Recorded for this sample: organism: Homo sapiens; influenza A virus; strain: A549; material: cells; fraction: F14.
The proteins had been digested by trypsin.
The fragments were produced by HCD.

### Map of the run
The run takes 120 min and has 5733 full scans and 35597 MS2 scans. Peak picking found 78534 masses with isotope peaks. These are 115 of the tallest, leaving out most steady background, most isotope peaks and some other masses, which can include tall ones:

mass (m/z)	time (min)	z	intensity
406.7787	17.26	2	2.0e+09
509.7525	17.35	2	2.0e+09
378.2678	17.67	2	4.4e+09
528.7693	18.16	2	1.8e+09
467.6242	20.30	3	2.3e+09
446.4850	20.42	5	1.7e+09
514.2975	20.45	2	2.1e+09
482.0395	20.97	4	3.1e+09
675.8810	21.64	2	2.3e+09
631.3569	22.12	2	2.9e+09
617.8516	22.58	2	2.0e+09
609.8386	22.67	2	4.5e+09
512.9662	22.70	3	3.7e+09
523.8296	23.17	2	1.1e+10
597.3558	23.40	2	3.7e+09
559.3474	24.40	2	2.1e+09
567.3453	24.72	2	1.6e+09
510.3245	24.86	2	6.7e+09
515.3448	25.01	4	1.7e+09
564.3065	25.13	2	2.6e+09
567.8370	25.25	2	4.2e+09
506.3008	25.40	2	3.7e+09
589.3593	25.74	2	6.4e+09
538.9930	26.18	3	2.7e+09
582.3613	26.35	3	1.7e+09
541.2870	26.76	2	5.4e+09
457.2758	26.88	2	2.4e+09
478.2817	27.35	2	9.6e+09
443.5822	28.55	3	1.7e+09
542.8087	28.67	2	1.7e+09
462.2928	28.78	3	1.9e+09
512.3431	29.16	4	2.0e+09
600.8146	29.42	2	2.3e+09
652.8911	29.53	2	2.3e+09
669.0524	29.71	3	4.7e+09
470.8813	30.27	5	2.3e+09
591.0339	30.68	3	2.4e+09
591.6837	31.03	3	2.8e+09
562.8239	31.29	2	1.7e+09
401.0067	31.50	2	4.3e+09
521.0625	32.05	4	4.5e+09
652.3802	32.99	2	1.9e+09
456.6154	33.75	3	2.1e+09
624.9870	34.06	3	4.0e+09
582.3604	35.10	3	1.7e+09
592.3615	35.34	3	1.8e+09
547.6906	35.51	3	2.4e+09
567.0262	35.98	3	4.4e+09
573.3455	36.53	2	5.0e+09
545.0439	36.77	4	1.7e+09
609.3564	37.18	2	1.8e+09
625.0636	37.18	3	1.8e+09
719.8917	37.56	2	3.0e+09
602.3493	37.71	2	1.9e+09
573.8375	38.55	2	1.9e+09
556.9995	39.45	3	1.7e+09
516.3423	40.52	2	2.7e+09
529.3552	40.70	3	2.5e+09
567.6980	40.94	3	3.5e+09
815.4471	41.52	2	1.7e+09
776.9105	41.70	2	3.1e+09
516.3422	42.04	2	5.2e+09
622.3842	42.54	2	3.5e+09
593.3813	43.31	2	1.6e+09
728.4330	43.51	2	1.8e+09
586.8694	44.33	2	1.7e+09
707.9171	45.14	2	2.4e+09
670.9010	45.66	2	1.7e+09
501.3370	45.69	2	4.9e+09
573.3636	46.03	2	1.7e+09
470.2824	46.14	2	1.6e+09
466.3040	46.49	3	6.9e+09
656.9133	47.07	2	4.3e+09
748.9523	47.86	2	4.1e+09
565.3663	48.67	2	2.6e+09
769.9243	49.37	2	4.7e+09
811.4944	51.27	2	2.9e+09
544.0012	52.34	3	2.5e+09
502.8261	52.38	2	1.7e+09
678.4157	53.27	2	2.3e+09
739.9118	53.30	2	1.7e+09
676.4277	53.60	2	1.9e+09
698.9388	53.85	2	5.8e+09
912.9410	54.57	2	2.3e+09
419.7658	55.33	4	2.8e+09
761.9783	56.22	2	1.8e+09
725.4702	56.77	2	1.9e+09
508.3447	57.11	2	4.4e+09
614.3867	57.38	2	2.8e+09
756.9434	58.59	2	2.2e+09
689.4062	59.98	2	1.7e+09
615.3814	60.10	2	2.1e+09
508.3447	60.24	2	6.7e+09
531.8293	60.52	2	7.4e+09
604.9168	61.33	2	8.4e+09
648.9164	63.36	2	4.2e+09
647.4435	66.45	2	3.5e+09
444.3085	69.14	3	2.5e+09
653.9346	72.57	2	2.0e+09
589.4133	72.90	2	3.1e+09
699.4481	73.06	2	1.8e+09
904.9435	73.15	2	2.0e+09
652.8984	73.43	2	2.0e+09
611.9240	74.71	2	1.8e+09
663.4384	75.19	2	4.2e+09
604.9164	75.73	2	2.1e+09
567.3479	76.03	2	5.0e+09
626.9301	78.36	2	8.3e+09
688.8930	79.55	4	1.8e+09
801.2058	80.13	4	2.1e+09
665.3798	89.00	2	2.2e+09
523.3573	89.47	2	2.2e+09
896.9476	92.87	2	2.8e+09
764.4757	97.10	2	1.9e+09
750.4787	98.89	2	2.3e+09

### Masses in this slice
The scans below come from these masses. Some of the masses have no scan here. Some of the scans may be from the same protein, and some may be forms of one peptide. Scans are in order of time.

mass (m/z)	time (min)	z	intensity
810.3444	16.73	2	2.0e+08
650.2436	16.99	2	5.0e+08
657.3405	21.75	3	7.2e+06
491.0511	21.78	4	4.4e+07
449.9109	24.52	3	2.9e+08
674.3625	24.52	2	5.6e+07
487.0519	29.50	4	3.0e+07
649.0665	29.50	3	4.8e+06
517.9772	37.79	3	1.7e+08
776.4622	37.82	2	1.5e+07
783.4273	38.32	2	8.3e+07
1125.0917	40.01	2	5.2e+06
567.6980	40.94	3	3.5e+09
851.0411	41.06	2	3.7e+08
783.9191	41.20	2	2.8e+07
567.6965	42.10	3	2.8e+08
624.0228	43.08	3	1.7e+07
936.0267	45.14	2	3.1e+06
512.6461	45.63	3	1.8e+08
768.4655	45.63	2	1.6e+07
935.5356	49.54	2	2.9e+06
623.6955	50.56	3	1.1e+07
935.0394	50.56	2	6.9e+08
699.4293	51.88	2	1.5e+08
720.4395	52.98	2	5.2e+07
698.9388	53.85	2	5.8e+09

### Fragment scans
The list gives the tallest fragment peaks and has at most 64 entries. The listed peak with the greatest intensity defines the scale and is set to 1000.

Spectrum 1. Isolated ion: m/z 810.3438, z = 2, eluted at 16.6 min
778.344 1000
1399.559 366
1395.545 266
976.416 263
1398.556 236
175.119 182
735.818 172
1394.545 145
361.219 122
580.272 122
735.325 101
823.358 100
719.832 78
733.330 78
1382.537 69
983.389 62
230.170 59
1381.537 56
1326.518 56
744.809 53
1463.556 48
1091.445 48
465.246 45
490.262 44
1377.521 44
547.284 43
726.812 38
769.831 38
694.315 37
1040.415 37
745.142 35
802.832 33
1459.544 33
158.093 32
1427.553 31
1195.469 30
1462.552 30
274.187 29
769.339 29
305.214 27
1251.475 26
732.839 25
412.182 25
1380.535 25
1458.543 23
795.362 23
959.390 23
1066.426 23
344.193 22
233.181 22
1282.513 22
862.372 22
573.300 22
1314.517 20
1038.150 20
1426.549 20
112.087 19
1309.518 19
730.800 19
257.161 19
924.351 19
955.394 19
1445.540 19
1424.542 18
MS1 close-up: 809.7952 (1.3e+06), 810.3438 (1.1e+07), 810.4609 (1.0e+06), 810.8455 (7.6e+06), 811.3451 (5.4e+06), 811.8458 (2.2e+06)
Likeliest peptide: [TMTpro]-C[Carbamidomethyl]DNEC[Carbamidomethyl]M[Oxidation]ESVR [very high]
From: Hemagglutinin (HA, A0A516TQ70, Influenza A virus)
What each peak is: 778.344 is precursor-CH4SO++, 976.416 is y8-CH4SO, 175.119 is y1, 361.219 is y3, 580.272 is b2, 823.358 is b4, 733.330 is y6-CH4SO, 983.389 is b5, 1091.445 is y9-CH4SO, 465.246 is b1, 490.262 is y4, 694.315 is b3, 1040.415 is y8, 158.093 is y1-NH3, 1427.553 is b9-H2O, 1195.469 is b7-CH4SO, 274.187 is y2, 305.214 is intact tag, 795.362 is a4, 1066.426 is b6-CH4SO, 344.193 is y3-NH3, 862.372 is y7-CH4SO, 573.300 is y5-CH4SO, 112.087 is immonium R-NH3, 257.161 is y2-NH3, 955.394 is a5

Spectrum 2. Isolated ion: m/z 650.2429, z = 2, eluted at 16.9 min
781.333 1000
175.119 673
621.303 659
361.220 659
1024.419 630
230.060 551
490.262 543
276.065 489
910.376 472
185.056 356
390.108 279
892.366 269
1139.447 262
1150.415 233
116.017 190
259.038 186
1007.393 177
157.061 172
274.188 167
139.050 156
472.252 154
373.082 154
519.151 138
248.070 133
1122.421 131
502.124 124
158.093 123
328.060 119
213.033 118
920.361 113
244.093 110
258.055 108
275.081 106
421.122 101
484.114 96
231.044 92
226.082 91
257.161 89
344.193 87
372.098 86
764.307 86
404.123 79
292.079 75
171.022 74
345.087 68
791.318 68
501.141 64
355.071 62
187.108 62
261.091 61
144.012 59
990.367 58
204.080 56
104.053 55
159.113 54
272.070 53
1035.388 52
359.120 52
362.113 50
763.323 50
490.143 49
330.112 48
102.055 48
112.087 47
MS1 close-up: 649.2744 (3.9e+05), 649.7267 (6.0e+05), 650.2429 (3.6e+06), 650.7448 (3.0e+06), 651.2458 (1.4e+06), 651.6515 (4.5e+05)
Relative to scan 1, this peptide measures about 320.20 Da lighter. The peaks in common include scan 1's y1, y2, y3 and y4.
Likeliest peptide: C[Carbamidomethyl]DNEC[Carbamidomethyl]MESVR [very high]
From: Hemagglutinin (HA, A0A516TQ70, Influenza A virus)
What each peak is: 781.333 is y6, 175.119 is y1, 621.303 is y5, 361.220 is y3, 1024.419 is y8, 490.262 is y4, 276.065 is b2, 910.376 is y7, 390.108 is b3, 892.366 is y7-H2O, 1139.447 is y9, 1007.393 is y8-NH3, 274.188 is y2, 472.252 is y4-H2O, 373.082 is b3-NH3, 519.151 is b4, 248.070 is a2, 1122.421 is y9-NH3, 502.124 is b4-NH3, 158.093 is y1-NH3, 244.093 is int(NE), 258.055 is b2-H2O, 421.122 is int(EC[Carbamidomethyl]M), 226.082 is int(NE-H2O), 257.161 is y2-NH3, 344.193 is y3-NH3, 372.098 is b3-H2O, 764.307 is y6-NH3, 404.123 is int(NEC[Carbamidomethyl]), 292.079 is int(C[Carbamidomethyl]M), 501.141 is b4-H2O, 187.108 is int(SV), 261.091 is int(ME), 104.053 is immonium M, 159.113 is int(SV-CO), 359.120 is int(DNE), 362.113 is a3, 763.323 is y6-H2O, 102.055 is immonium E, 112.087 is immonium R-NH3

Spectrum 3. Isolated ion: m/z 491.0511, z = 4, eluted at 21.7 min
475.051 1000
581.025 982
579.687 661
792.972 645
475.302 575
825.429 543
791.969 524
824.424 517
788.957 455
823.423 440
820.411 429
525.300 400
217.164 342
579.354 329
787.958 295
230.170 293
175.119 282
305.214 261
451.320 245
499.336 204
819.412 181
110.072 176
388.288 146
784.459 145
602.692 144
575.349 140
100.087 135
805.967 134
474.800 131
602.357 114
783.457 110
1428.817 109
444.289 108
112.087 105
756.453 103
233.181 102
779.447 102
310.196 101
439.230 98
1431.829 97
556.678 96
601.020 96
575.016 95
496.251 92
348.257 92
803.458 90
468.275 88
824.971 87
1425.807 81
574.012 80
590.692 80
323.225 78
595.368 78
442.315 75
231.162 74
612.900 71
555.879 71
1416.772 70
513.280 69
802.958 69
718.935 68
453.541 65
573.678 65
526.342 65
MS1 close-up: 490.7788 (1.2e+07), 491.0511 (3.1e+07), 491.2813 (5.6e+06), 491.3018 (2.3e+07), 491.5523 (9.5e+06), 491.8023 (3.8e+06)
Likeliest peptide: [TMTpro]-RM[Oxidation]ENLNK[TMTpro]K[TMTpro] [high]
From: Hemagglutinin (HA, A0A516TQ70, Influenza A virus)
What each peak is: 475.051 is precursor-CH4SO++++, 475.302 is precursor-CH4SO++++ 13C, 305.214 is intact tag, 451.320 is y1, 499.336 is y3++, 112.087 is immonium R-NH3, 442.315 is y2++, 231.162 is b1++, 612.900 is y5++, 555.879 is y4++

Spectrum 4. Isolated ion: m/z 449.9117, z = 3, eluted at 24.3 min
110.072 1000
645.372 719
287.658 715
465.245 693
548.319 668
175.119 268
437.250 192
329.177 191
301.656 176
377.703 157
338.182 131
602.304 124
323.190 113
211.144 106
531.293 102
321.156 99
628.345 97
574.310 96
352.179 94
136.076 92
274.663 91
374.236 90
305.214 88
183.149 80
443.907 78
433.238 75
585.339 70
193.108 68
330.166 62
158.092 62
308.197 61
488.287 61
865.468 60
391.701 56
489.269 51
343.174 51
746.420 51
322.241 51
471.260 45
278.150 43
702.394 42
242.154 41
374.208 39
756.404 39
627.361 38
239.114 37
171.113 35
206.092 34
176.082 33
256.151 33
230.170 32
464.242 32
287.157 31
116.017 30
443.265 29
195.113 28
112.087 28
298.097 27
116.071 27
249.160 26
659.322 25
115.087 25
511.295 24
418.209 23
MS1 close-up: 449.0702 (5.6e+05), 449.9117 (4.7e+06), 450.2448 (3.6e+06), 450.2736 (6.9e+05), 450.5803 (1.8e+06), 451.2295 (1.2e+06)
Likeliest peptide: [TMTpro]-C[Carbamidomethyl]HTPPLYR [very high]
From: Large ribosomal subunit protein eL20 (RPL18A, Q02543)
What each peak is: 110.072 is immonium H, 645.372 is y5, 465.245 is b1, 548.319 is y4, 175.119 is y1, 437.250 is a1, 301.656 is b2++, 338.182 is y2, 602.304 is b2, 323.190 is y5++, 211.144 is int(PL), 531.293 is y4-NH3, 321.156 is y2-NH3, 628.345 is y5-NH3, 574.310 is a2, 352.179 is b3++, 136.076 is immonium Y, 274.663 is y4++, 305.214 is intact tag, 183.149 is int(PL-CO), 443.907 is precursor-H2O+++, 433.238 is y7-H2O++, 158.092 is y1-NH3, 308.197 is int(PPL), 865.468 is y7-H2O, 391.701 is b4-H2O++, 343.174 is b3-H2O++, 746.420 is y6, 471.260 is int(PPLY), 374.208 is int(PLY), 239.114 is int(HT), 195.113 is int(PP), 112.087 is immonium R-NH3

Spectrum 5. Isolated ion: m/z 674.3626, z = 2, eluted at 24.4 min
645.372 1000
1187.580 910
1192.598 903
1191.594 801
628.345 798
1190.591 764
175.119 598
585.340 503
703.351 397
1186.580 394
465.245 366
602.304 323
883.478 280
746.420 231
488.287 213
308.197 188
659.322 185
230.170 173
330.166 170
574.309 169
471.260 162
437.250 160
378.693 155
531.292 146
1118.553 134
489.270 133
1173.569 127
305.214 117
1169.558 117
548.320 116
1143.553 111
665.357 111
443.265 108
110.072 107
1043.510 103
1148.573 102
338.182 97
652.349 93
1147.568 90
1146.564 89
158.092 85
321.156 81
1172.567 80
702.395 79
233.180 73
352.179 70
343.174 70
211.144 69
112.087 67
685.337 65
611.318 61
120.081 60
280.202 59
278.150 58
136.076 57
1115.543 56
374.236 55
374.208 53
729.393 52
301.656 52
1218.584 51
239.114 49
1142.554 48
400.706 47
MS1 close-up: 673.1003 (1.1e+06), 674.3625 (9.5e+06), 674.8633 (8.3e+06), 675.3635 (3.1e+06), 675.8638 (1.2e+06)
The same neutral mass as scan 4, at another charge and at about the same time. Shared peaks include scan 4's b1, b2, y1, y2, y4, y5 and y6.
Likeliest peptide: [TMTpro]-C[Carbamidomethyl]HTPPLYR [very high]
From: Large ribosomal subunit protein eL20 (RPL18A, Q02543)
What each peak is: 645.372 is y5, 628.345 is y5-NH3, 175.119 is y1, 703.351 is b3, 465.245 is b1, 602.304 is b2, 883.478 is y7, 746.420 is y6, 308.197 is int(PPL), 574.309 is a2, 471.260 is int(PPLY), 437.250 is a1, 531.292 is y4-NH3, 305.214 is intact tag, 548.320 is y4, 665.357 is precursor-H2O++, 110.072 is immonium H, 338.182 is y2, 158.092 is y1-NH3, 321.156 is y2-NH3, 112.087 is immonium R-NH3, 685.337 is b3-H2O, 136.076 is immonium Y, 374.208 is int(PLY), 729.393 is y6-NH3, 400.706 is b4++

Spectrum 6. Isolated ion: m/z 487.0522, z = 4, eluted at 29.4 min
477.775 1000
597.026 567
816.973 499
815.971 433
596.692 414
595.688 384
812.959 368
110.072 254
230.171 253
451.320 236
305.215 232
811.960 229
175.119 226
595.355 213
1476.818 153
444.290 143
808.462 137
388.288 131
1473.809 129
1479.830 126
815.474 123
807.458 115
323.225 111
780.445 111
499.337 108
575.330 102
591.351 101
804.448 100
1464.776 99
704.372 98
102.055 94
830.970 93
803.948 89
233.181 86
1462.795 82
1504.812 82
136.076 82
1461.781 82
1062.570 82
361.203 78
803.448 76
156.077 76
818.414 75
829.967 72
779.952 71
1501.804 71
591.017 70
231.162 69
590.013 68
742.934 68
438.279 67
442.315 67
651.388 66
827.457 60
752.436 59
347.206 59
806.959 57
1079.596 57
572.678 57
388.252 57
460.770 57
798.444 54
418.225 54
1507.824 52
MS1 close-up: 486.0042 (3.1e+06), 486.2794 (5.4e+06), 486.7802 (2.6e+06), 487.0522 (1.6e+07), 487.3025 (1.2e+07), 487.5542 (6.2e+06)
Relative to scan 3, this peptide measures about 16.00 Da lighter. The peaks in common include that scan's b1++, y1, y2++ and y3++.
Likeliest peptide: [TMTpro]-RMENLNK[TMTpro]K[TMTpro] [high]
From: Hemagglutinin (HA, A0A516TQ70, Influenza A virus)
What each peak is: 451.320 is y1, 305.215 is intact tag, 499.337 is y3++, 575.330 is b2-NH3, 704.372 is b3-NH3, 102.055 is immonium E, 1062.570 is b6, 361.203 is b3++, 818.414 is b4-NH3, 231.162 is b1++, 442.315 is y2++, 418.225 is b4++

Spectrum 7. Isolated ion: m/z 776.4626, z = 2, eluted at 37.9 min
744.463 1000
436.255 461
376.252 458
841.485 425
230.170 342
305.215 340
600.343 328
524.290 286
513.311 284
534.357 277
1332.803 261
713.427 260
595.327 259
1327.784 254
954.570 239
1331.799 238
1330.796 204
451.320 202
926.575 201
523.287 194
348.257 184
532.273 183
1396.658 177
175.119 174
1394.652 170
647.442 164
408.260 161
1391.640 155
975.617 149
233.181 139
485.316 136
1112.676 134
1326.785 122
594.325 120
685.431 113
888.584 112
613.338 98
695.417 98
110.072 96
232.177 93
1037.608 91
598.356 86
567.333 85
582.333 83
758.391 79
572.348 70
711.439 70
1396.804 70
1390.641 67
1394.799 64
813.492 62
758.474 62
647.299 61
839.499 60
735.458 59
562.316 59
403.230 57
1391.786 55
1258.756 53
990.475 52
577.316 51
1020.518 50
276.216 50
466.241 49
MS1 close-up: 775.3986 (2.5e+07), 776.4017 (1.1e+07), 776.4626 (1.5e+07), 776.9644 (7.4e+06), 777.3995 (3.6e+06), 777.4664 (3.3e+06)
Likeliest peptide: [TMTpro]-AHSIQIM[Oxidation]K[TMTpro] [very high]
From: Large ribosomal subunit protein eL20 (RPL18A, Q02543)
What each peak is: 744.463 is precursor-CH4SO++, 376.252 is b1, 841.485 is b5, 305.215 is intact tag, 600.343 is b3, 513.311 is b2, 534.357 is y2-CH4SO, 713.427 is b4, 954.570 is b6, 451.320 is y1, 926.575 is a6, 348.257 is a1, 647.442 is y3-CH4SO, 975.617 is y6-CH4SO, 485.316 is a2, 1112.676 is y7-CH4SO, 685.431 is a4, 888.584 is y5-CH4SO, 695.417 is b4-H2O, 110.072 is immonium H, 1037.608 is b7-CH4SO, 598.356 is y2, 582.333 is b3-H2O, 572.348 is a3, 711.439 is y3, 813.492 is a5, 839.499 is y4, 466.241 is int(HSIQ)

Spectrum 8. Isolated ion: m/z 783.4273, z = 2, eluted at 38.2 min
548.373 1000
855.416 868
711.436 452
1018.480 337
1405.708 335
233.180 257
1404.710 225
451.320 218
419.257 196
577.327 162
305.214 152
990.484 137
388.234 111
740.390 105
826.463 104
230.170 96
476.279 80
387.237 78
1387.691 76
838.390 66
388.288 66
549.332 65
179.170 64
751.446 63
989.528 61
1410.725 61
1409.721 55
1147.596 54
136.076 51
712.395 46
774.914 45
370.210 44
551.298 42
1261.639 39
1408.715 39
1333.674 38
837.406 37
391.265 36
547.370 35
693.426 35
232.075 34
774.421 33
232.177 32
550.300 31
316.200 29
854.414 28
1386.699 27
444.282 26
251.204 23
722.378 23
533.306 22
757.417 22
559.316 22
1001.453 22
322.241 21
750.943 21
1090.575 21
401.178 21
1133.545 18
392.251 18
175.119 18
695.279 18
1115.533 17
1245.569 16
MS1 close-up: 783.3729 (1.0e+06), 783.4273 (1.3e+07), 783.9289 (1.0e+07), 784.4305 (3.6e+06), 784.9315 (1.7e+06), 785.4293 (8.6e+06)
Likeliest peptide: [TMTpro]-NGTYDYPK[TMTpro] [very high]
From: Hemagglutinin (HA, A0A516TQ70, Influenza A virus)
What each peak is: 548.373 is y2, 855.416 is b5, 711.436 is y3, 1018.480 is b6, 451.320 is y1, 419.257 is b1, 577.327 is b3, 305.214 is intact tag, 990.484 is a6, 740.390 is b4, 826.463 is y4, 476.279 is b2, 838.390 is b5-NH3, 549.332 is a3, 989.528 is y5, 1147.596 is y7, 136.076 is immonium Y, 712.395 is a4, 774.914 is precursor-NH3++, 837.406 is b5-H2O, 391.265 is a1, 693.426 is y3-H2O, 774.421 is precursor-H2O++, 722.378 is b4-H2O, 559.316 is b3-H2O, 1001.453 is b6-NH3, 1090.575 is y6, 1115.533 is b7

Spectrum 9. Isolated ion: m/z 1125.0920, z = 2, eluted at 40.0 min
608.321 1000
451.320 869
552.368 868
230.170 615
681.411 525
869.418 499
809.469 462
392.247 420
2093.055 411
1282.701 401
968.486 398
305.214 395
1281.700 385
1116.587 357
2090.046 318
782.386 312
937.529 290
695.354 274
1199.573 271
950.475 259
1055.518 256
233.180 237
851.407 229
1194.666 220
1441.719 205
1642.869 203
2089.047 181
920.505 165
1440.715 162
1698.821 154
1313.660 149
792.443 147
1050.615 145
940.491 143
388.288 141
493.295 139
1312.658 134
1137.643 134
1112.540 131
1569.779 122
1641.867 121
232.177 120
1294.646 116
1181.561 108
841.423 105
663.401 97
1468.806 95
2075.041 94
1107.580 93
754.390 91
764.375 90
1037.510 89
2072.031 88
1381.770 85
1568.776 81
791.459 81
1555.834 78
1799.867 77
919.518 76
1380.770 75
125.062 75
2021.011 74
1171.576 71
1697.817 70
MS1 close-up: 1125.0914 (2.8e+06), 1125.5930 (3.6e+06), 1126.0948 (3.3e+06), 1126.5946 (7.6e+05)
Likeliest peptide: [TMTpro]-STDSSSVSGSLQQETK[TMTpro] [very high]
From: Caspase activity and apoptosis inhibitor 1 (CAAP1, Q9H8G2)
What each peak is: 608.321 is b3, 451.320 is y1, 552.368 is y2, 681.411 is y3, 869.418 is b6, 809.469 is y4, 392.247 is b1, 1282.701 is y9 13C, 968.486 is b7, 305.214 is intact tag, 1281.700 is y9, 1116.587 is precursor-NH3++, 782.386 is b5, 937.529 is y5, 695.354 is b4, 1199.573 is b10, 950.475 is b7-H2O, 1055.518 is b8, 851.407 is b6-H2O, 1194.666 is y8, 1441.719 is b12 13C, 1642.869 is y13 13C, 920.505 is y5-NH3, 1440.715 is b12, 1313.660 is b11 13C, 792.443 is y4-NH3, 1050.615 is y6, 940.491 is a7, 493.295 is b2, 1312.658 is b11, 1137.643 is y7, 1112.540 is b9, 1569.779 is b13 13C, 1641.867 is y13, 1294.646 is b11-H2O, 1181.561 is b10-H2O, 841.423 is a6, 663.401 is y3-H2O, 754.390 is a5, 764.375 is b5-H2O, 1037.510 is b8-H2O, 1381.770 is y10 13C, 1568.776 is b13, 791.459 is y4-H2O, 919.518 is y5-H2O, 1380.770 is y10, 1171.576 is a10, 1697.817 is b14

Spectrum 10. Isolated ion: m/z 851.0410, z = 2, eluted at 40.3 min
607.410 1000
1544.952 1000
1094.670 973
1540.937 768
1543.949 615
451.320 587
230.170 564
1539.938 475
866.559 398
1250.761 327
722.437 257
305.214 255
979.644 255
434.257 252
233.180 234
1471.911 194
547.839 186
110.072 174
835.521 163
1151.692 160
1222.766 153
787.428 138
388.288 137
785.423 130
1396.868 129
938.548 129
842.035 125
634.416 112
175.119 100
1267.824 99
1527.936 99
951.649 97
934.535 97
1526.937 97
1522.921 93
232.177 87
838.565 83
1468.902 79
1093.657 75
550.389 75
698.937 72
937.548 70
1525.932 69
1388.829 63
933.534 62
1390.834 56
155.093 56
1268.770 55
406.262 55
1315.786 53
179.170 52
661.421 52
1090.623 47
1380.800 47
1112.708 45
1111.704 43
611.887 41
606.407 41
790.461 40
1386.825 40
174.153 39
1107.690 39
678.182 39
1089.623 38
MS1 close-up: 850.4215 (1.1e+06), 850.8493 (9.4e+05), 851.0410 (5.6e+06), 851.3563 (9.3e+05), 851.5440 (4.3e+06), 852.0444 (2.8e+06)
Likeliest peptide: [TMTpro]-EK[TMTpro]IDGVK[TMTpro] [very high]
From: Hemagglutinin (HA, A0A516TQ70, Influenza A virus)
What each peak is: 607.410 is y3, 1094.670 is b4, 451.320 is y1, 866.559 is b2, 1250.761 is b6, 722.437 is y4, 305.214 is intact tag, 979.644 is b3, 434.257 is b1, 547.839 is b4++, 835.521 is y5, 1151.692 is b5, 1222.766 is a6, 842.035 is precursor-H2O++, 634.416 is y6++, 1267.824 is y6, 951.649 is a3, 838.565 is a2, 550.389 is y2, 406.262 is a1, 661.421 is int(K[TMTpro]ID)

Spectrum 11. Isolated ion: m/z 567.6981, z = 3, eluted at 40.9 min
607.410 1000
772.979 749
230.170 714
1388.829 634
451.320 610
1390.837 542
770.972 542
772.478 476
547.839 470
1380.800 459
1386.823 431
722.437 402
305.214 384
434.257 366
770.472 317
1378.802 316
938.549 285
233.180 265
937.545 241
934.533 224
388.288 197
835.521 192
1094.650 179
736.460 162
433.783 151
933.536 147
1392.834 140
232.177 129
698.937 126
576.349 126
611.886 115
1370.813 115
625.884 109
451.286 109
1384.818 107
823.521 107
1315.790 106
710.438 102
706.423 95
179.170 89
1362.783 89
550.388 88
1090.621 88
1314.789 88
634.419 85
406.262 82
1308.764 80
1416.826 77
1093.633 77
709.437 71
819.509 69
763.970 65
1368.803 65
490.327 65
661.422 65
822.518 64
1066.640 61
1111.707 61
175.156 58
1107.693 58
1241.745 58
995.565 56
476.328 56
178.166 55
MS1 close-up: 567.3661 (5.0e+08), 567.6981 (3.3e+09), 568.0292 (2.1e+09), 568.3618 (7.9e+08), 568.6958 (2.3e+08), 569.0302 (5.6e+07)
Same neutral mass as scan 10, in a different charge state. The peaks in common include scan 10's b1, b4++, y1, y2, y3, y4, y5 and y6++.
Likeliest peptide: [TMTpro]-EK[TMTpro]IDGVK[TMTpro] [very high]
From: Hemagglutinin (HA, A0A516TQ70, Influenza A virus)
What each peak is: 607.410 is y3, 451.320 is y1, 547.839 is b4++, 722.437 is y4, 305.214 is intact tag, 434.257 is b1, 835.521 is y5, 433.783 is b2++, 576.349 is b5++, 625.884 is b6++, 550.388 is y2, 634.419 is y6++, 406.262 is a1, 490.327 is b3++, 661.422 is int(K[TMTpro]ID)

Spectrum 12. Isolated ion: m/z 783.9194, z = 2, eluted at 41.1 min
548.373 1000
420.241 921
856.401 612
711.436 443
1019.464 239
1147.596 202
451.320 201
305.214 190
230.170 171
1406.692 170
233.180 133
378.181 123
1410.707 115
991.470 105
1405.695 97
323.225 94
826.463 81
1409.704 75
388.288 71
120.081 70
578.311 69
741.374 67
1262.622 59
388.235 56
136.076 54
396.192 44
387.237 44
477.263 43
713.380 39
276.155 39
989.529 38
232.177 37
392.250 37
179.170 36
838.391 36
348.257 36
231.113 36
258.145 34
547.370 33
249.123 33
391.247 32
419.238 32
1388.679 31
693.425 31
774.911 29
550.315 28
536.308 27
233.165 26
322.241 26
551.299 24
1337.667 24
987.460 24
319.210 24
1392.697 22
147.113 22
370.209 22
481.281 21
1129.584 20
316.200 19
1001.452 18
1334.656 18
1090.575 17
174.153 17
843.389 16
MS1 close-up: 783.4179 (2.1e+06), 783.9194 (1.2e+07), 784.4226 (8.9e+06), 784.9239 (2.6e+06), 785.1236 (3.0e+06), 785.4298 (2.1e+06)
Likeliest peptide: [TMTpro]-DGTYDYPK[TMTpro] [very high]
From: Hemagglutinin (HA, A0A516TQ70, Influenza A virus) (or a close relative)
What each peak is: 548.373 is y2, 420.241 is b1, 856.401 is b5, 711.436 is y3, 1019.464 is b6, 1147.596 is y7, 451.320 is y1, 305.214 is intact tag, 991.470 is a6, 826.463 is y4, 578.311 is b3, 741.374 is b4, 136.076 is immonium Y, 477.263 is b2, 713.380 is a4, 989.529 is y5, 392.250 is a1, 838.391 is b5-H2O, 693.425 is y3-H2O, 774.911 is precursor-H2O++, 550.315 is a3, 1129.584 is y7-H2O, 1001.452 is b6-H2O, 1090.575 is y6

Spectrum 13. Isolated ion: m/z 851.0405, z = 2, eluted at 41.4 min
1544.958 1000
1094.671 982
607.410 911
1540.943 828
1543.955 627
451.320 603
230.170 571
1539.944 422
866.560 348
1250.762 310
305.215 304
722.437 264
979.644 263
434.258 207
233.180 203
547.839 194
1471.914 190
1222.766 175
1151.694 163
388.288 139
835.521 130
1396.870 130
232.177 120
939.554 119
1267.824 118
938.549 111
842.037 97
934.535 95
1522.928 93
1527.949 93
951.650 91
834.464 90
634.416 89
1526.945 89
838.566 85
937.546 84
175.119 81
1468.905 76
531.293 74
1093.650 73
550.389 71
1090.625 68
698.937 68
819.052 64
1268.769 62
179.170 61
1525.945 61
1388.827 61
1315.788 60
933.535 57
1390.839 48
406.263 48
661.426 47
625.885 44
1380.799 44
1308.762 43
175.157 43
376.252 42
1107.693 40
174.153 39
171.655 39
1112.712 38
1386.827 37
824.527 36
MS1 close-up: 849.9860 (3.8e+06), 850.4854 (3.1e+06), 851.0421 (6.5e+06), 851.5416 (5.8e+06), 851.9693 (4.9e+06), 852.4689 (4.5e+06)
Same precursor as scan 10. Recurring here: scan 10's b6, y1, y2, y3, y4, y5, y6 and y6++.
Likeliest peptide: [TMTpro]-EK[TMTpro]IDGVK[TMTpro] [very high]
From: Hemagglutinin (HA, A0A516TQ70, Influenza A virus)
What each peak is: 1094.671 is b4, 607.410 is y3, 451.320 is y1, 866.560 is b2, 1250.762 is b6, 305.215 is intact tag, 722.437 is y4, 979.644 is b3, 434.258 is b1, 547.839 is b4++, 1222.766 is a6, 1151.694 is b5, 835.521 is y5, 1267.824 is y6, 842.037 is precursor-H2O++, 951.650 is a3, 634.416 is y6++, 838.566 is a2, 550.389 is y2, 406.263 is a1, 625.885 is b6++

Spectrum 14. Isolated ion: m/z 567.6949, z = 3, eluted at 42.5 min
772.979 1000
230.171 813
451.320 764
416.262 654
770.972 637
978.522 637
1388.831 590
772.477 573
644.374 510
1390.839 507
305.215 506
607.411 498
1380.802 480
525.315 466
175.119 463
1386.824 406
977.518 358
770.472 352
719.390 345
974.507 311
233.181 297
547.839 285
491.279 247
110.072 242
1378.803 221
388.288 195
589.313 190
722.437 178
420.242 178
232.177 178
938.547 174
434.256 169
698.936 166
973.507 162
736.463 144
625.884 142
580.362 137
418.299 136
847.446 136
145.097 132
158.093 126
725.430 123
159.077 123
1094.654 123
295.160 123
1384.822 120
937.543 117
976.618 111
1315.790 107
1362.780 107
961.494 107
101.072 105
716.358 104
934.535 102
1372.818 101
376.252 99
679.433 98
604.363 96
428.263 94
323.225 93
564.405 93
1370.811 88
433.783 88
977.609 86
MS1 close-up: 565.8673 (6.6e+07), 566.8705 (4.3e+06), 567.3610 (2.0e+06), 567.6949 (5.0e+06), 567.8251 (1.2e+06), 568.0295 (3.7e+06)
The same neutral mass as scan 13, at another charge. Shared peaks include scan 13's b1, b4++, b6++, y1, y3 and y4.
Likeliest peptide: [TMTpro]-EK[TMTpro]IDGVK[TMTpro] [high]
From: Hemagglutinin (HA, A0A516TQ70, Influenza A virus)
What each peak is: 451.320 is y1, 305.215 is intact tag, 607.411 is y3, 547.839 is b4++, 722.437 is y4, 434.256 is b1, 625.884 is b6++, 433.783 is b2++

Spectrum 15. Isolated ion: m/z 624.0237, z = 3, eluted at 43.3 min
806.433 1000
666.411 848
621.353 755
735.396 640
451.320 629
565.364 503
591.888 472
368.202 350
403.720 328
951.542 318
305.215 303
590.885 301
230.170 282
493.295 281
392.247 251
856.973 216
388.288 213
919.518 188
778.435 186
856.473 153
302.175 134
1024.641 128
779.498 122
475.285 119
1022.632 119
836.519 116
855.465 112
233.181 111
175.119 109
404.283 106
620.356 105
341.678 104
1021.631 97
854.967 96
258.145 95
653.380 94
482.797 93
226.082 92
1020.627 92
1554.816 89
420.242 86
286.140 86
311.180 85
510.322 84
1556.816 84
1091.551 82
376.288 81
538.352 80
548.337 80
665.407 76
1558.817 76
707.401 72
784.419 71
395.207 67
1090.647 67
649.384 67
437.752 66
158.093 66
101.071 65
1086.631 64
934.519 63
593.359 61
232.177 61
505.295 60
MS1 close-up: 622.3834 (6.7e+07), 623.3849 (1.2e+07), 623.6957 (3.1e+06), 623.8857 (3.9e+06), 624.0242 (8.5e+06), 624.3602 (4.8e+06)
Likeliest peptide: [TMTpro]-STQNAIDGITNK[TMTpro] [low]; alternatively [TMTpro]-STQNALDGITNK[TMTpro] [very low]
Mass alone cannot separate the I and L versions.
From: Hemagglutinin (HA, A0A516TQ70, Influenza A virus) (or a close relative)
What each peak is under the best match: 806.433 is b5, 666.411 is y3, 621.353 is b3, 735.396 is b4, 451.320 is y1, 565.364 is y2, 951.542 is y6, 305.215 is intact tag, 493.295 is b2, 392.247 is b1, 919.518 is b6, 778.435 is a5, 779.498 is y4, 475.285 is b2-H2O, 836.519 is y5, 286.140 is int(IDG), 548.337 is y2-NH3, 707.401 is a4, 649.384 is y3-NH3, 101.071 is immonium Q, 934.519 is y6-NH3, 593.359 is a3

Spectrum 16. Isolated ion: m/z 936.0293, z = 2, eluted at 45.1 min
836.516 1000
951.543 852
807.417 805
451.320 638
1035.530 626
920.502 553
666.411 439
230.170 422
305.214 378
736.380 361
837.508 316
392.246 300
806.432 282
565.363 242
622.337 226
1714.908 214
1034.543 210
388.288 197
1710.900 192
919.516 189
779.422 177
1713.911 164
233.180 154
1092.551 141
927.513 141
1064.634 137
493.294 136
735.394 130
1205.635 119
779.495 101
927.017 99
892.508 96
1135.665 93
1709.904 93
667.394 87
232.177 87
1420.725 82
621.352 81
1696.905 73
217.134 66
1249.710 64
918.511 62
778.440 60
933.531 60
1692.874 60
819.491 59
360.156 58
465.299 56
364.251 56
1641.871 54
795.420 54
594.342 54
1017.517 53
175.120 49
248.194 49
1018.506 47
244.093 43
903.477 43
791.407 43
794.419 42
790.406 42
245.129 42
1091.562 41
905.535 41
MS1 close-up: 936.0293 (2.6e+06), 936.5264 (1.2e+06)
Likeliest peptide: [TMTpro]-STQDAIDGITNK[TMTpro] [high]
From: Hemagglutinin (HA, A0A516TQ70, Influenza A virus) (or a close relative)
What each peak is: 836.516 is y5, 951.543 is y6, 807.417 is b5, 451.320 is y1, 1035.530 is b7, 920.502 is b6, 666.411 is y3, 305.214 is intact tag, 736.380 is b4, 392.246 is b1, 565.363 is y2, 779.422 is a5, 1092.551 is b8, 927.513 is precursor-NH3++, 1064.634 is y7, 493.294 is b2, 1205.635 is b9, 779.495 is y4, 927.017 is precursor-H2O++, 892.508 is a6, 1135.665 is y8, 1420.725 is b11, 621.352 is b3, 933.531 is y6-H2O, 819.491 is y5-NH3, 465.299 is a2, 364.251 is a1, 1017.517 is b7-H2O, 1018.506 is b7-NH3, 244.093 is int(QD), 903.477 is b6-NH3

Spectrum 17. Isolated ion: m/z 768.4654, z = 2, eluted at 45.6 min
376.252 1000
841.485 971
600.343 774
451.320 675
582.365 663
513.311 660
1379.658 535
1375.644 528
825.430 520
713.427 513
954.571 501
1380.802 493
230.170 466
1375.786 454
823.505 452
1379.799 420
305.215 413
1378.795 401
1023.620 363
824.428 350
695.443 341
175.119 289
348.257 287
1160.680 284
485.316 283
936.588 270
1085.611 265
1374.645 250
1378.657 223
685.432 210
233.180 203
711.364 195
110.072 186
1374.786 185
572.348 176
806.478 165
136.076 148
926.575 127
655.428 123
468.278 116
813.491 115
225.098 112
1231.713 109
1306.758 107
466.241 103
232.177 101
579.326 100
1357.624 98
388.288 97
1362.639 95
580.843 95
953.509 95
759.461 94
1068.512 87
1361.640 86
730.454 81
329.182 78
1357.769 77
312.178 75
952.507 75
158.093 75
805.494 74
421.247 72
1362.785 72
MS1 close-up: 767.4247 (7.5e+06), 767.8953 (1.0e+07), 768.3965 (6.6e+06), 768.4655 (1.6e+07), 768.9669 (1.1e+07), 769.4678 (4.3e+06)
Compared with scan 7, this peptide measures about 15.99 Da lighter. Recurring here: that scan's b1, b2, b3, b4, b5, b6 and y1. Shifted by that mass: that scan's y2 to 582.365, y3 to 695.443, y4 to 823.505.
Likeliest peptide: [TMTpro]-AHSIQIMK[TMTpro] [very high]
From: Large ribosomal subunit protein eL20 (RPL18A, Q02543)
What each peak is: 376.252 is b1, 841.485 is b5, 600.343 is b3, 451.320 is y1, 582.365 is y2, 513.311 is b2, 713.427 is b4, 954.571 is b6, 823.505 is y4, 305.215 is intact tag, 1023.620 is y6, 695.443 is y3, 348.257 is a1, 1160.680 is y7, 485.316 is a2, 936.588 is y5, 1085.611 is b7, 685.432 is a4, 110.072 is immonium H, 572.348 is a3, 806.478 is y4-NH3, 926.575 is a6, 813.491 is a5, 225.098 is int(HS), 466.241 is int(HSIQ), 580.843 is y7++, 759.461 is precursor-H2O++, 329.182 is int(SIQ), 805.494 is y4-H2O, 421.247 is b5++

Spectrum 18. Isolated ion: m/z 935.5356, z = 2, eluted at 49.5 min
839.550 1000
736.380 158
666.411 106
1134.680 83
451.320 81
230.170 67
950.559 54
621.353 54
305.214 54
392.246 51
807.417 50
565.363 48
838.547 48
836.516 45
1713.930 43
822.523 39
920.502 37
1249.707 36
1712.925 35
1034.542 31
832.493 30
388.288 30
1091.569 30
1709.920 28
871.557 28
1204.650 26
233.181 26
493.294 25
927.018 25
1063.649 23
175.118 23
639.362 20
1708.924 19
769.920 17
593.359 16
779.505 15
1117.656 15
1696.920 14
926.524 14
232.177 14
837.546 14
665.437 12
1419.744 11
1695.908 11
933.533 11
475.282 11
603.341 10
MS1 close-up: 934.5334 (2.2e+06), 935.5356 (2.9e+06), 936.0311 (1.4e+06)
Likeliest peptide: [TMTpro]-STQDAINGITNK[TMTpro] [very high]
From: Hemagglutinin (HA, A0A516TQ70, Influenza A virus) (or a close relative)
What each peak is: 736.380 is b4, 666.411 is y3, 1134.680 is y8, 451.320 is y1, 950.559 is y6, 621.353 is b3, 305.214 is intact tag, 392.246 is b1, 807.417 is b5, 565.363 is y2, 836.516 is y5, 920.502 is b6, 1249.707 is y9, 1034.542 is b7, 1091.569 is b8, 1204.650 is b9, 493.294 is b2, 927.018 is precursor-NH3++, 1063.649 is y7, 593.359 is a3, 1117.656 is y8-NH3, 926.524 is precursor-H2O++, 1419.744 is b11, 933.533 is y6-NH3, 475.282 is b2-H2O, 603.341 is b3-H2O

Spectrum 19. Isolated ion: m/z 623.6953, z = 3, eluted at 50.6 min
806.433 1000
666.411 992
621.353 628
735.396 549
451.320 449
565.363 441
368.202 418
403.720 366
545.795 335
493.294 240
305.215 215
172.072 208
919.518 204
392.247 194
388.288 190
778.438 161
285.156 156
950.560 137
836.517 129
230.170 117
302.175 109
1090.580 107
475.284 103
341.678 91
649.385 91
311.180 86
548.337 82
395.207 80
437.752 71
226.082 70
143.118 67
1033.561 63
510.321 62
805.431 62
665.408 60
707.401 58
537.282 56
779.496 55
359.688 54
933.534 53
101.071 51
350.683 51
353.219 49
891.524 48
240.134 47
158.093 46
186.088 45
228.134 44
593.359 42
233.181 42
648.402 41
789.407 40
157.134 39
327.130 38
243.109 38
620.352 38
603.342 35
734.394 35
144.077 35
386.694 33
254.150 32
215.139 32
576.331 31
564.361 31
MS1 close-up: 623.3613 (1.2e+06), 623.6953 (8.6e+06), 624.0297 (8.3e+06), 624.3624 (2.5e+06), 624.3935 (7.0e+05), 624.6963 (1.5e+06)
Likeliest peptide: [TMTpro]-STQNAINGITNK[TMTpro] [moderate]; alternatively [TMTpro]-STQNAINGLTNK[TMTpro] [very low]
Mass alone cannot separate the I and L versions.
From: Hemagglutinin (HA, A0A516TQ70, Influenza A virus)
What each peak is under the best match: 806.433 is b5, 666.411 is y3, 621.353 is b3, 735.396 is b4, 451.320 is y1, 565.363 is y2, 493.294 is b2, 305.215 is intact tag, 172.072 is int(NG), 919.518 is b6, 392.247 is b1, 778.438 is a5, 285.156 is int(ING), 950.560 is y6, 836.517 is y5, 1090.580 is b8, 475.284 is b2-H2O, 649.385 is y3-NH3, 548.337 is y2-NH3, 1033.561 is b7, 707.401 is a4, 779.496 is y4, 933.534 is y6-NH3, 101.071 is immonium Q, 891.524 is a6, 158.093 is int(NA-CO), 186.088 is int(NA), 228.134 is int(IN), 593.359 is a3, 648.402 is y3-H2O, 789.407 is b5-NH3, 243.109 is int(QN), 603.342 is b3-H2O, 144.077 is int(NG-CO), 215.139 is int(IT)

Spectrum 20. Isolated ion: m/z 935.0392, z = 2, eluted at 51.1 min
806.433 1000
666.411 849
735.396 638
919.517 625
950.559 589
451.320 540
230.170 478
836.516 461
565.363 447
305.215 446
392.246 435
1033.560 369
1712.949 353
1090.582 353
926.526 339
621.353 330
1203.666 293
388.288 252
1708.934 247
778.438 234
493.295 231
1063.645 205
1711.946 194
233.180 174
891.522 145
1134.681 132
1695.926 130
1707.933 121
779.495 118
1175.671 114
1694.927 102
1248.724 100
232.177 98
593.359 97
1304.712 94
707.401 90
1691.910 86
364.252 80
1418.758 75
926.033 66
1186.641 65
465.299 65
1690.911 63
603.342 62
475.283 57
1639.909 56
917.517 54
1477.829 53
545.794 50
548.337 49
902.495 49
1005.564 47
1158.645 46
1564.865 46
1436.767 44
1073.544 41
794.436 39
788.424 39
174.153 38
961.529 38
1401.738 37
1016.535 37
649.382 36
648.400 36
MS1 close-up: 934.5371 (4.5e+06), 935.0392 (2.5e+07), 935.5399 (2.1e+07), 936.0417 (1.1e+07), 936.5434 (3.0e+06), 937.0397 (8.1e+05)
Likeliest peptide: [TMTpro]-STQNAINGITNK[TMTpro] [moderate]; alternatively [TMTpro]-STQNAINGLTNK[TMTpro] [very low]
Mass alone cannot separate the I and L versions.
From: Hemagglutinin (HA, A0A516TQ70, Influenza A virus)
What each peak is under the best match: 806.433 is b5, 666.411 is y3, 735.396 is b4, 919.517 is b6, 950.559 is y6, 451.320 is y1, 836.516 is y5, 565.363 is y2, 305.215 is intact tag, 392.246 is b1, 1033.560 is b7, 1090.582 is b8, 926.526 is precursor-NH3++, 621.353 is b3, 1203.666 is b9, 778.438 is a5, 493.295 is b2, 1063.645 is y7, 891.522 is a6, 1134.681 is y8, 779.495 is y4, 1175.671 is a9, 1248.724 is y9, 593.359 is a3, 1304.712 is b10, 707.401 is a4, 364.252 is a1, 1418.758 is b11, 926.033 is precursor-H2O++, 1186.641 is b9-NH3, 465.299 is a2, 603.342 is b3-H2O, 475.283 is b2-H2O, 1477.829 is y11, 548.337 is y2-NH3, 902.495 is b6-NH3, 1005.564 is a7, 788.424 is b5-H2O, 1401.738 is b11-NH3, 1016.535 is b7-NH3, 649.382 is y3-NH3, 648.400 is y3-H2O

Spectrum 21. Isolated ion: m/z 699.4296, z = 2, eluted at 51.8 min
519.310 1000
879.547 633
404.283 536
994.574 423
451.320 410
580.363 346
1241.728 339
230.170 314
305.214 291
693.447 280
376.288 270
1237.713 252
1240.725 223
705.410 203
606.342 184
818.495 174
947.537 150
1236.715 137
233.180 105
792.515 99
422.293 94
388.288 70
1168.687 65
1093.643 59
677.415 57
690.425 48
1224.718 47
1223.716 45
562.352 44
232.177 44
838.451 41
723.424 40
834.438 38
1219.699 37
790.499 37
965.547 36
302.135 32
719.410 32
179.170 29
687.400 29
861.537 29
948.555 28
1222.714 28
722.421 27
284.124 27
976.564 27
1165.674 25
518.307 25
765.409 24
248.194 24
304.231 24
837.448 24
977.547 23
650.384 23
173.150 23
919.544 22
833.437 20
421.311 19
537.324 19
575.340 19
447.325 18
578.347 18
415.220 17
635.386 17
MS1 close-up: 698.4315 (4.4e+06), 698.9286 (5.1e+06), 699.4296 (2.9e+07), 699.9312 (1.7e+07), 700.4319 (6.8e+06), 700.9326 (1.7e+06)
Likeliest peptide: [TMTpro]-VDSVIEK[TMTpro] [very high]
From: Hemagglutinin (HA, A0A516TQ70, Influenza A virus) (or a close relative)
What each peak is: 519.310 is b2, 879.547 is y5, 404.283 is b1, 994.574 is y6, 451.320 is y1, 580.363 is y2, 305.214 is intact tag, 693.447 is y3, 376.288 is a1, 705.410 is b4, 606.342 is b3, 818.495 is b5, 947.537 is b6, 792.515 is y4, 677.415 is a4, 690.425 is precursor-H2O++, 562.352 is y2-H2O, 790.499 is a5, 302.135 is int(DSV), 687.400 is b4-H2O, 861.537 is y5-H2O, 284.124 is int(DSV-H2O), 976.564 is y6-H2O, 977.547 is y6-NH3, 919.544 is a6, 578.347 is a3, 415.220 is int(DSVI)

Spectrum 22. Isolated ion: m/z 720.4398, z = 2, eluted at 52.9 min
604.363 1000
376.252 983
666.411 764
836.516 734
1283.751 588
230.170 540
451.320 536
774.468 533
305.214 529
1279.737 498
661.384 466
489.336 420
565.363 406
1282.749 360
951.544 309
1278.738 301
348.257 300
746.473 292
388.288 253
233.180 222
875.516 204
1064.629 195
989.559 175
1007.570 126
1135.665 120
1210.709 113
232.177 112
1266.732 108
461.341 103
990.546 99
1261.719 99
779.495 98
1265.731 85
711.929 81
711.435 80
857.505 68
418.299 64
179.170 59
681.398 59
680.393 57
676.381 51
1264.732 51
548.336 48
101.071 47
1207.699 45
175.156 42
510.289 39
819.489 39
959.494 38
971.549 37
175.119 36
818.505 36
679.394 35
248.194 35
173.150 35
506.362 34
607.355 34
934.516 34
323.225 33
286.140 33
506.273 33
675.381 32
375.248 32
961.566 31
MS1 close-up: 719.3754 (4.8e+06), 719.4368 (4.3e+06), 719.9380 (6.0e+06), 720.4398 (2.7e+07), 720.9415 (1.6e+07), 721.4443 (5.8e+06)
Against scan 16, this peptide measures about 431.18 Da lighter. Recurring here: that scan's y1, y2, y3, y4, y5, y6 and y7. Shifted by that mass: that scan's b6 to 489.336 (b2 here), b7 to 604.363 (b3 here), b8 to 661.384 (b4 here), b9 to 774.468 (b5 here), b11 to 989.559 (b7 here).
Likeliest peptide: [TMTpro]-AIDGITNK[TMTpro] [low]; alternatively [TMTpro]-ALDGITNK[TMTpro] [very low]
Mass alone cannot separate the I and L versions.
From: Hemagglutinin (HA, A0A516TQ70, Influenza A virus) (or a close relative)
What each peak is under the best match: 604.363 is b3, 376.252 is b1, 666.411 is y3, 836.516 is y5, 451.320 is y1, 774.468 is b5, 305.214 is intact tag, 661.384 is b4, 489.336 is b2, 565.363 is y2, 951.544 is y6, 348.257 is a1, 746.473 is a5, 875.516 is b6, 1064.629 is y7, 989.559 is b7, 461.341 is a2, 779.495 is y4, 711.929 is precursor-NH3++, 711.435 is precursor-H2O++, 857.505 is b6-H2O, 548.336 is y2-NH3, 819.489 is y5-NH3, 971.549 is b7-H2O, 818.505 is y5-H2O, 934.516 is y6-NH3, 286.140 is int(IDG), 961.566 is a7

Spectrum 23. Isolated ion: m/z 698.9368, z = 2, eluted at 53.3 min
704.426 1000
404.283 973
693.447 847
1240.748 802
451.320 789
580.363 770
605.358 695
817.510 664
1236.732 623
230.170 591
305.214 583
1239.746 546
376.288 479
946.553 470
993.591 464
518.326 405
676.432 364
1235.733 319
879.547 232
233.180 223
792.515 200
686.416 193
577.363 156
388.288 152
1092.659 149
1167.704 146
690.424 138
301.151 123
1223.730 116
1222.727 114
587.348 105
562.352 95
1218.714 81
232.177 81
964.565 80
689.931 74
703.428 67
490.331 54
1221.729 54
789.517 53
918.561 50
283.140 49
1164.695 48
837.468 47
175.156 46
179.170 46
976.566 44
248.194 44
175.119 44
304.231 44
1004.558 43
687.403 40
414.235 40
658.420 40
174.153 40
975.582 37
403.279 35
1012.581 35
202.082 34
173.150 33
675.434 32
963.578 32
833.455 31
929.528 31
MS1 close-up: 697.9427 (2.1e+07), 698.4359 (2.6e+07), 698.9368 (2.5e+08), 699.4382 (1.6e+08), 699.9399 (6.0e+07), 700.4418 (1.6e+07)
Likeliest peptide: [TMTpro]-VNSVIEK[TMTpro] [very high]
From: Hemagglutinin (HA, A0A516TQ70, Influenza A virus)
What each peak is: 704.426 is b4, 404.283 is b1, 693.447 is y3, 451.320 is y1, 580.363 is y2, 605.358 is b3, 817.510 is b5, 305.214 is intact tag, 376.288 is a1, 946.553 is b6, 993.591 is y6, 518.326 is b2, 676.432 is a4, 879.547 is y5, 792.515 is y4, 686.416 is b4-H2O, 577.363 is a3, 690.424 is precursor-NH3++, 301.151 is int(NSV), 587.348 is b3-H2O, 562.352 is y2-H2O, 689.931 is precursor-H2O++, 490.331 is a2, 789.517 is a5, 918.561 is a6, 283.140 is int(NSV-H2O), 976.566 is y6-NH3, 687.403 is b4-NH3, 414.235 is int(NSVI), 975.582 is y6-H2O, 202.082 is int(NS), 675.434 is y3-H2O, 929.528 is b6-NH3

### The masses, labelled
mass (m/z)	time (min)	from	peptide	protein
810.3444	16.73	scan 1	[TMTpro]-C[Carbamidomethyl]DNEC[Carbamidomethyl]M[Oxidation]ESVR	Hemagglutinin (A0A516TQ70)
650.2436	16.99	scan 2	C[Carbamidomethyl]DNEC[Carbamidomethyl]MESVR	Hemagglutinin (A0A516TQ70)
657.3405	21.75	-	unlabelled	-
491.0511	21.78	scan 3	[TMTpro]-RM[Oxidation]ENLNK[TMTpro]K[TMTpro]	Hemagglutinin (A0A516TQ70)
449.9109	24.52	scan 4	[TMTpro]-C[Carbamidomethyl]HTPPLYR	RPL18A
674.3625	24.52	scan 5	[TMTpro]-C[Carbamidomethyl]HTPPLYR	RPL18A
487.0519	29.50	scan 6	[TMTpro]-RMENLNK[TMTpro]K[TMTpro]	Hemagglutinin (A0A516TQ70)
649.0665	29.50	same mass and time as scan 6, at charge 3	[TMTpro]-RMENLNK[TMTpro]K[TMTpro]	Hemagglutinin (A0A516TQ70)
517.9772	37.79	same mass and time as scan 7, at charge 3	[TMTpro]-AHSIQIM[Oxidation]K[TMTpro]	RPL18A
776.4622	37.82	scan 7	[TMTpro]-AHSIQIM[Oxidation]K[TMTpro]	RPL18A
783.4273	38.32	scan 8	[TMTpro]-NGTYDYPK[TMTpro]	Hemagglutinin (A0A516TQ70)
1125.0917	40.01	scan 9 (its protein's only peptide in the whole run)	[TMTpro]-STDSSSVSGSLQQETK[TMTpro]	CAAP1 (rests on one peptide)
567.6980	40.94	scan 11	[TMTpro]-EK[TMTpro]IDGVK[TMTpro]	Hemagglutinin (A0A516TQ70)
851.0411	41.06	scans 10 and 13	[TMTpro]-EK[TMTpro]IDGVK[TMTpro]	Hemagglutinin (A0A516TQ70)
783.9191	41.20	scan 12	[TMTpro]-DGTYDYPK[TMTpro]	Hemagglutinin (A0A516TQ70) (or a close relative)
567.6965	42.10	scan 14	[TMTpro]-EK[TMTpro]IDGVK[TMTpro]	Hemagglutinin (A0A516TQ70)
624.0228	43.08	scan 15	[TMTpro]-STQNAIDGITNK[TMTpro] (I or L uncertain)	Hemagglutinin (A0A516TQ70) (or a close relative)
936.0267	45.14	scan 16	[TMTpro]-STQDAIDGITNK[TMTpro]	Hemagglutinin (A0A516TQ70) (or a close relative)
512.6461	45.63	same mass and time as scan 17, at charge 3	[TMTpro]-AHSIQIMK[TMTpro]	RPL18A
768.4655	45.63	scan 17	[TMTpro]-AHSIQIMK[TMTpro]	RPL18A
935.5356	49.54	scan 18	[TMTpro]-STQDAINGITNK[TMTpro]	Hemagglutinin (A0A516TQ70) (or a close relative)
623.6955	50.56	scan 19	[TMTpro]-STQNAINGITNK[TMTpro] (I or L uncertain)	Hemagglutinin (A0A516TQ70)
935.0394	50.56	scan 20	[TMTpro]-STQNAINGITNK[TMTpro] (I or L uncertain)	Hemagglutinin (A0A516TQ70)
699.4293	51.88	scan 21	[TMTpro]-VDSVIEK[TMTpro]	Hemagglutinin (A0A516TQ70) (or a close relative)
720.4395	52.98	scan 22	[TMTpro]-AIDGITNK[TMTpro] (I or L uncertain)	Hemagglutinin (A0A516TQ70) (or a close relative)
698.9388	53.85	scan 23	[TMTpro]-VNSVIEK[TMTpro]	Hemagglutinin (A0A516TQ70)

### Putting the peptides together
- Scans 1, 2, 3, 6, 8, 10, 11, 12, 13, 14, 15, 16, 18, 19, 20, 21, 22 and 23: 12 peptides of Hemagglutinin (HA, A0A516TQ70, Influenza A virus). These scans cover residues 383-401, 419-426, 487-504 and 514-520 of its 565 residues. 6 of the peptides could also come from a close relative.
- Scans 4, 5, 7 and 17: 2 peptides of Large ribosomal subunit protein eL20 (RPL18A, Q02543). These scans cover residues 22-29 and 121-128 of its 176 residues.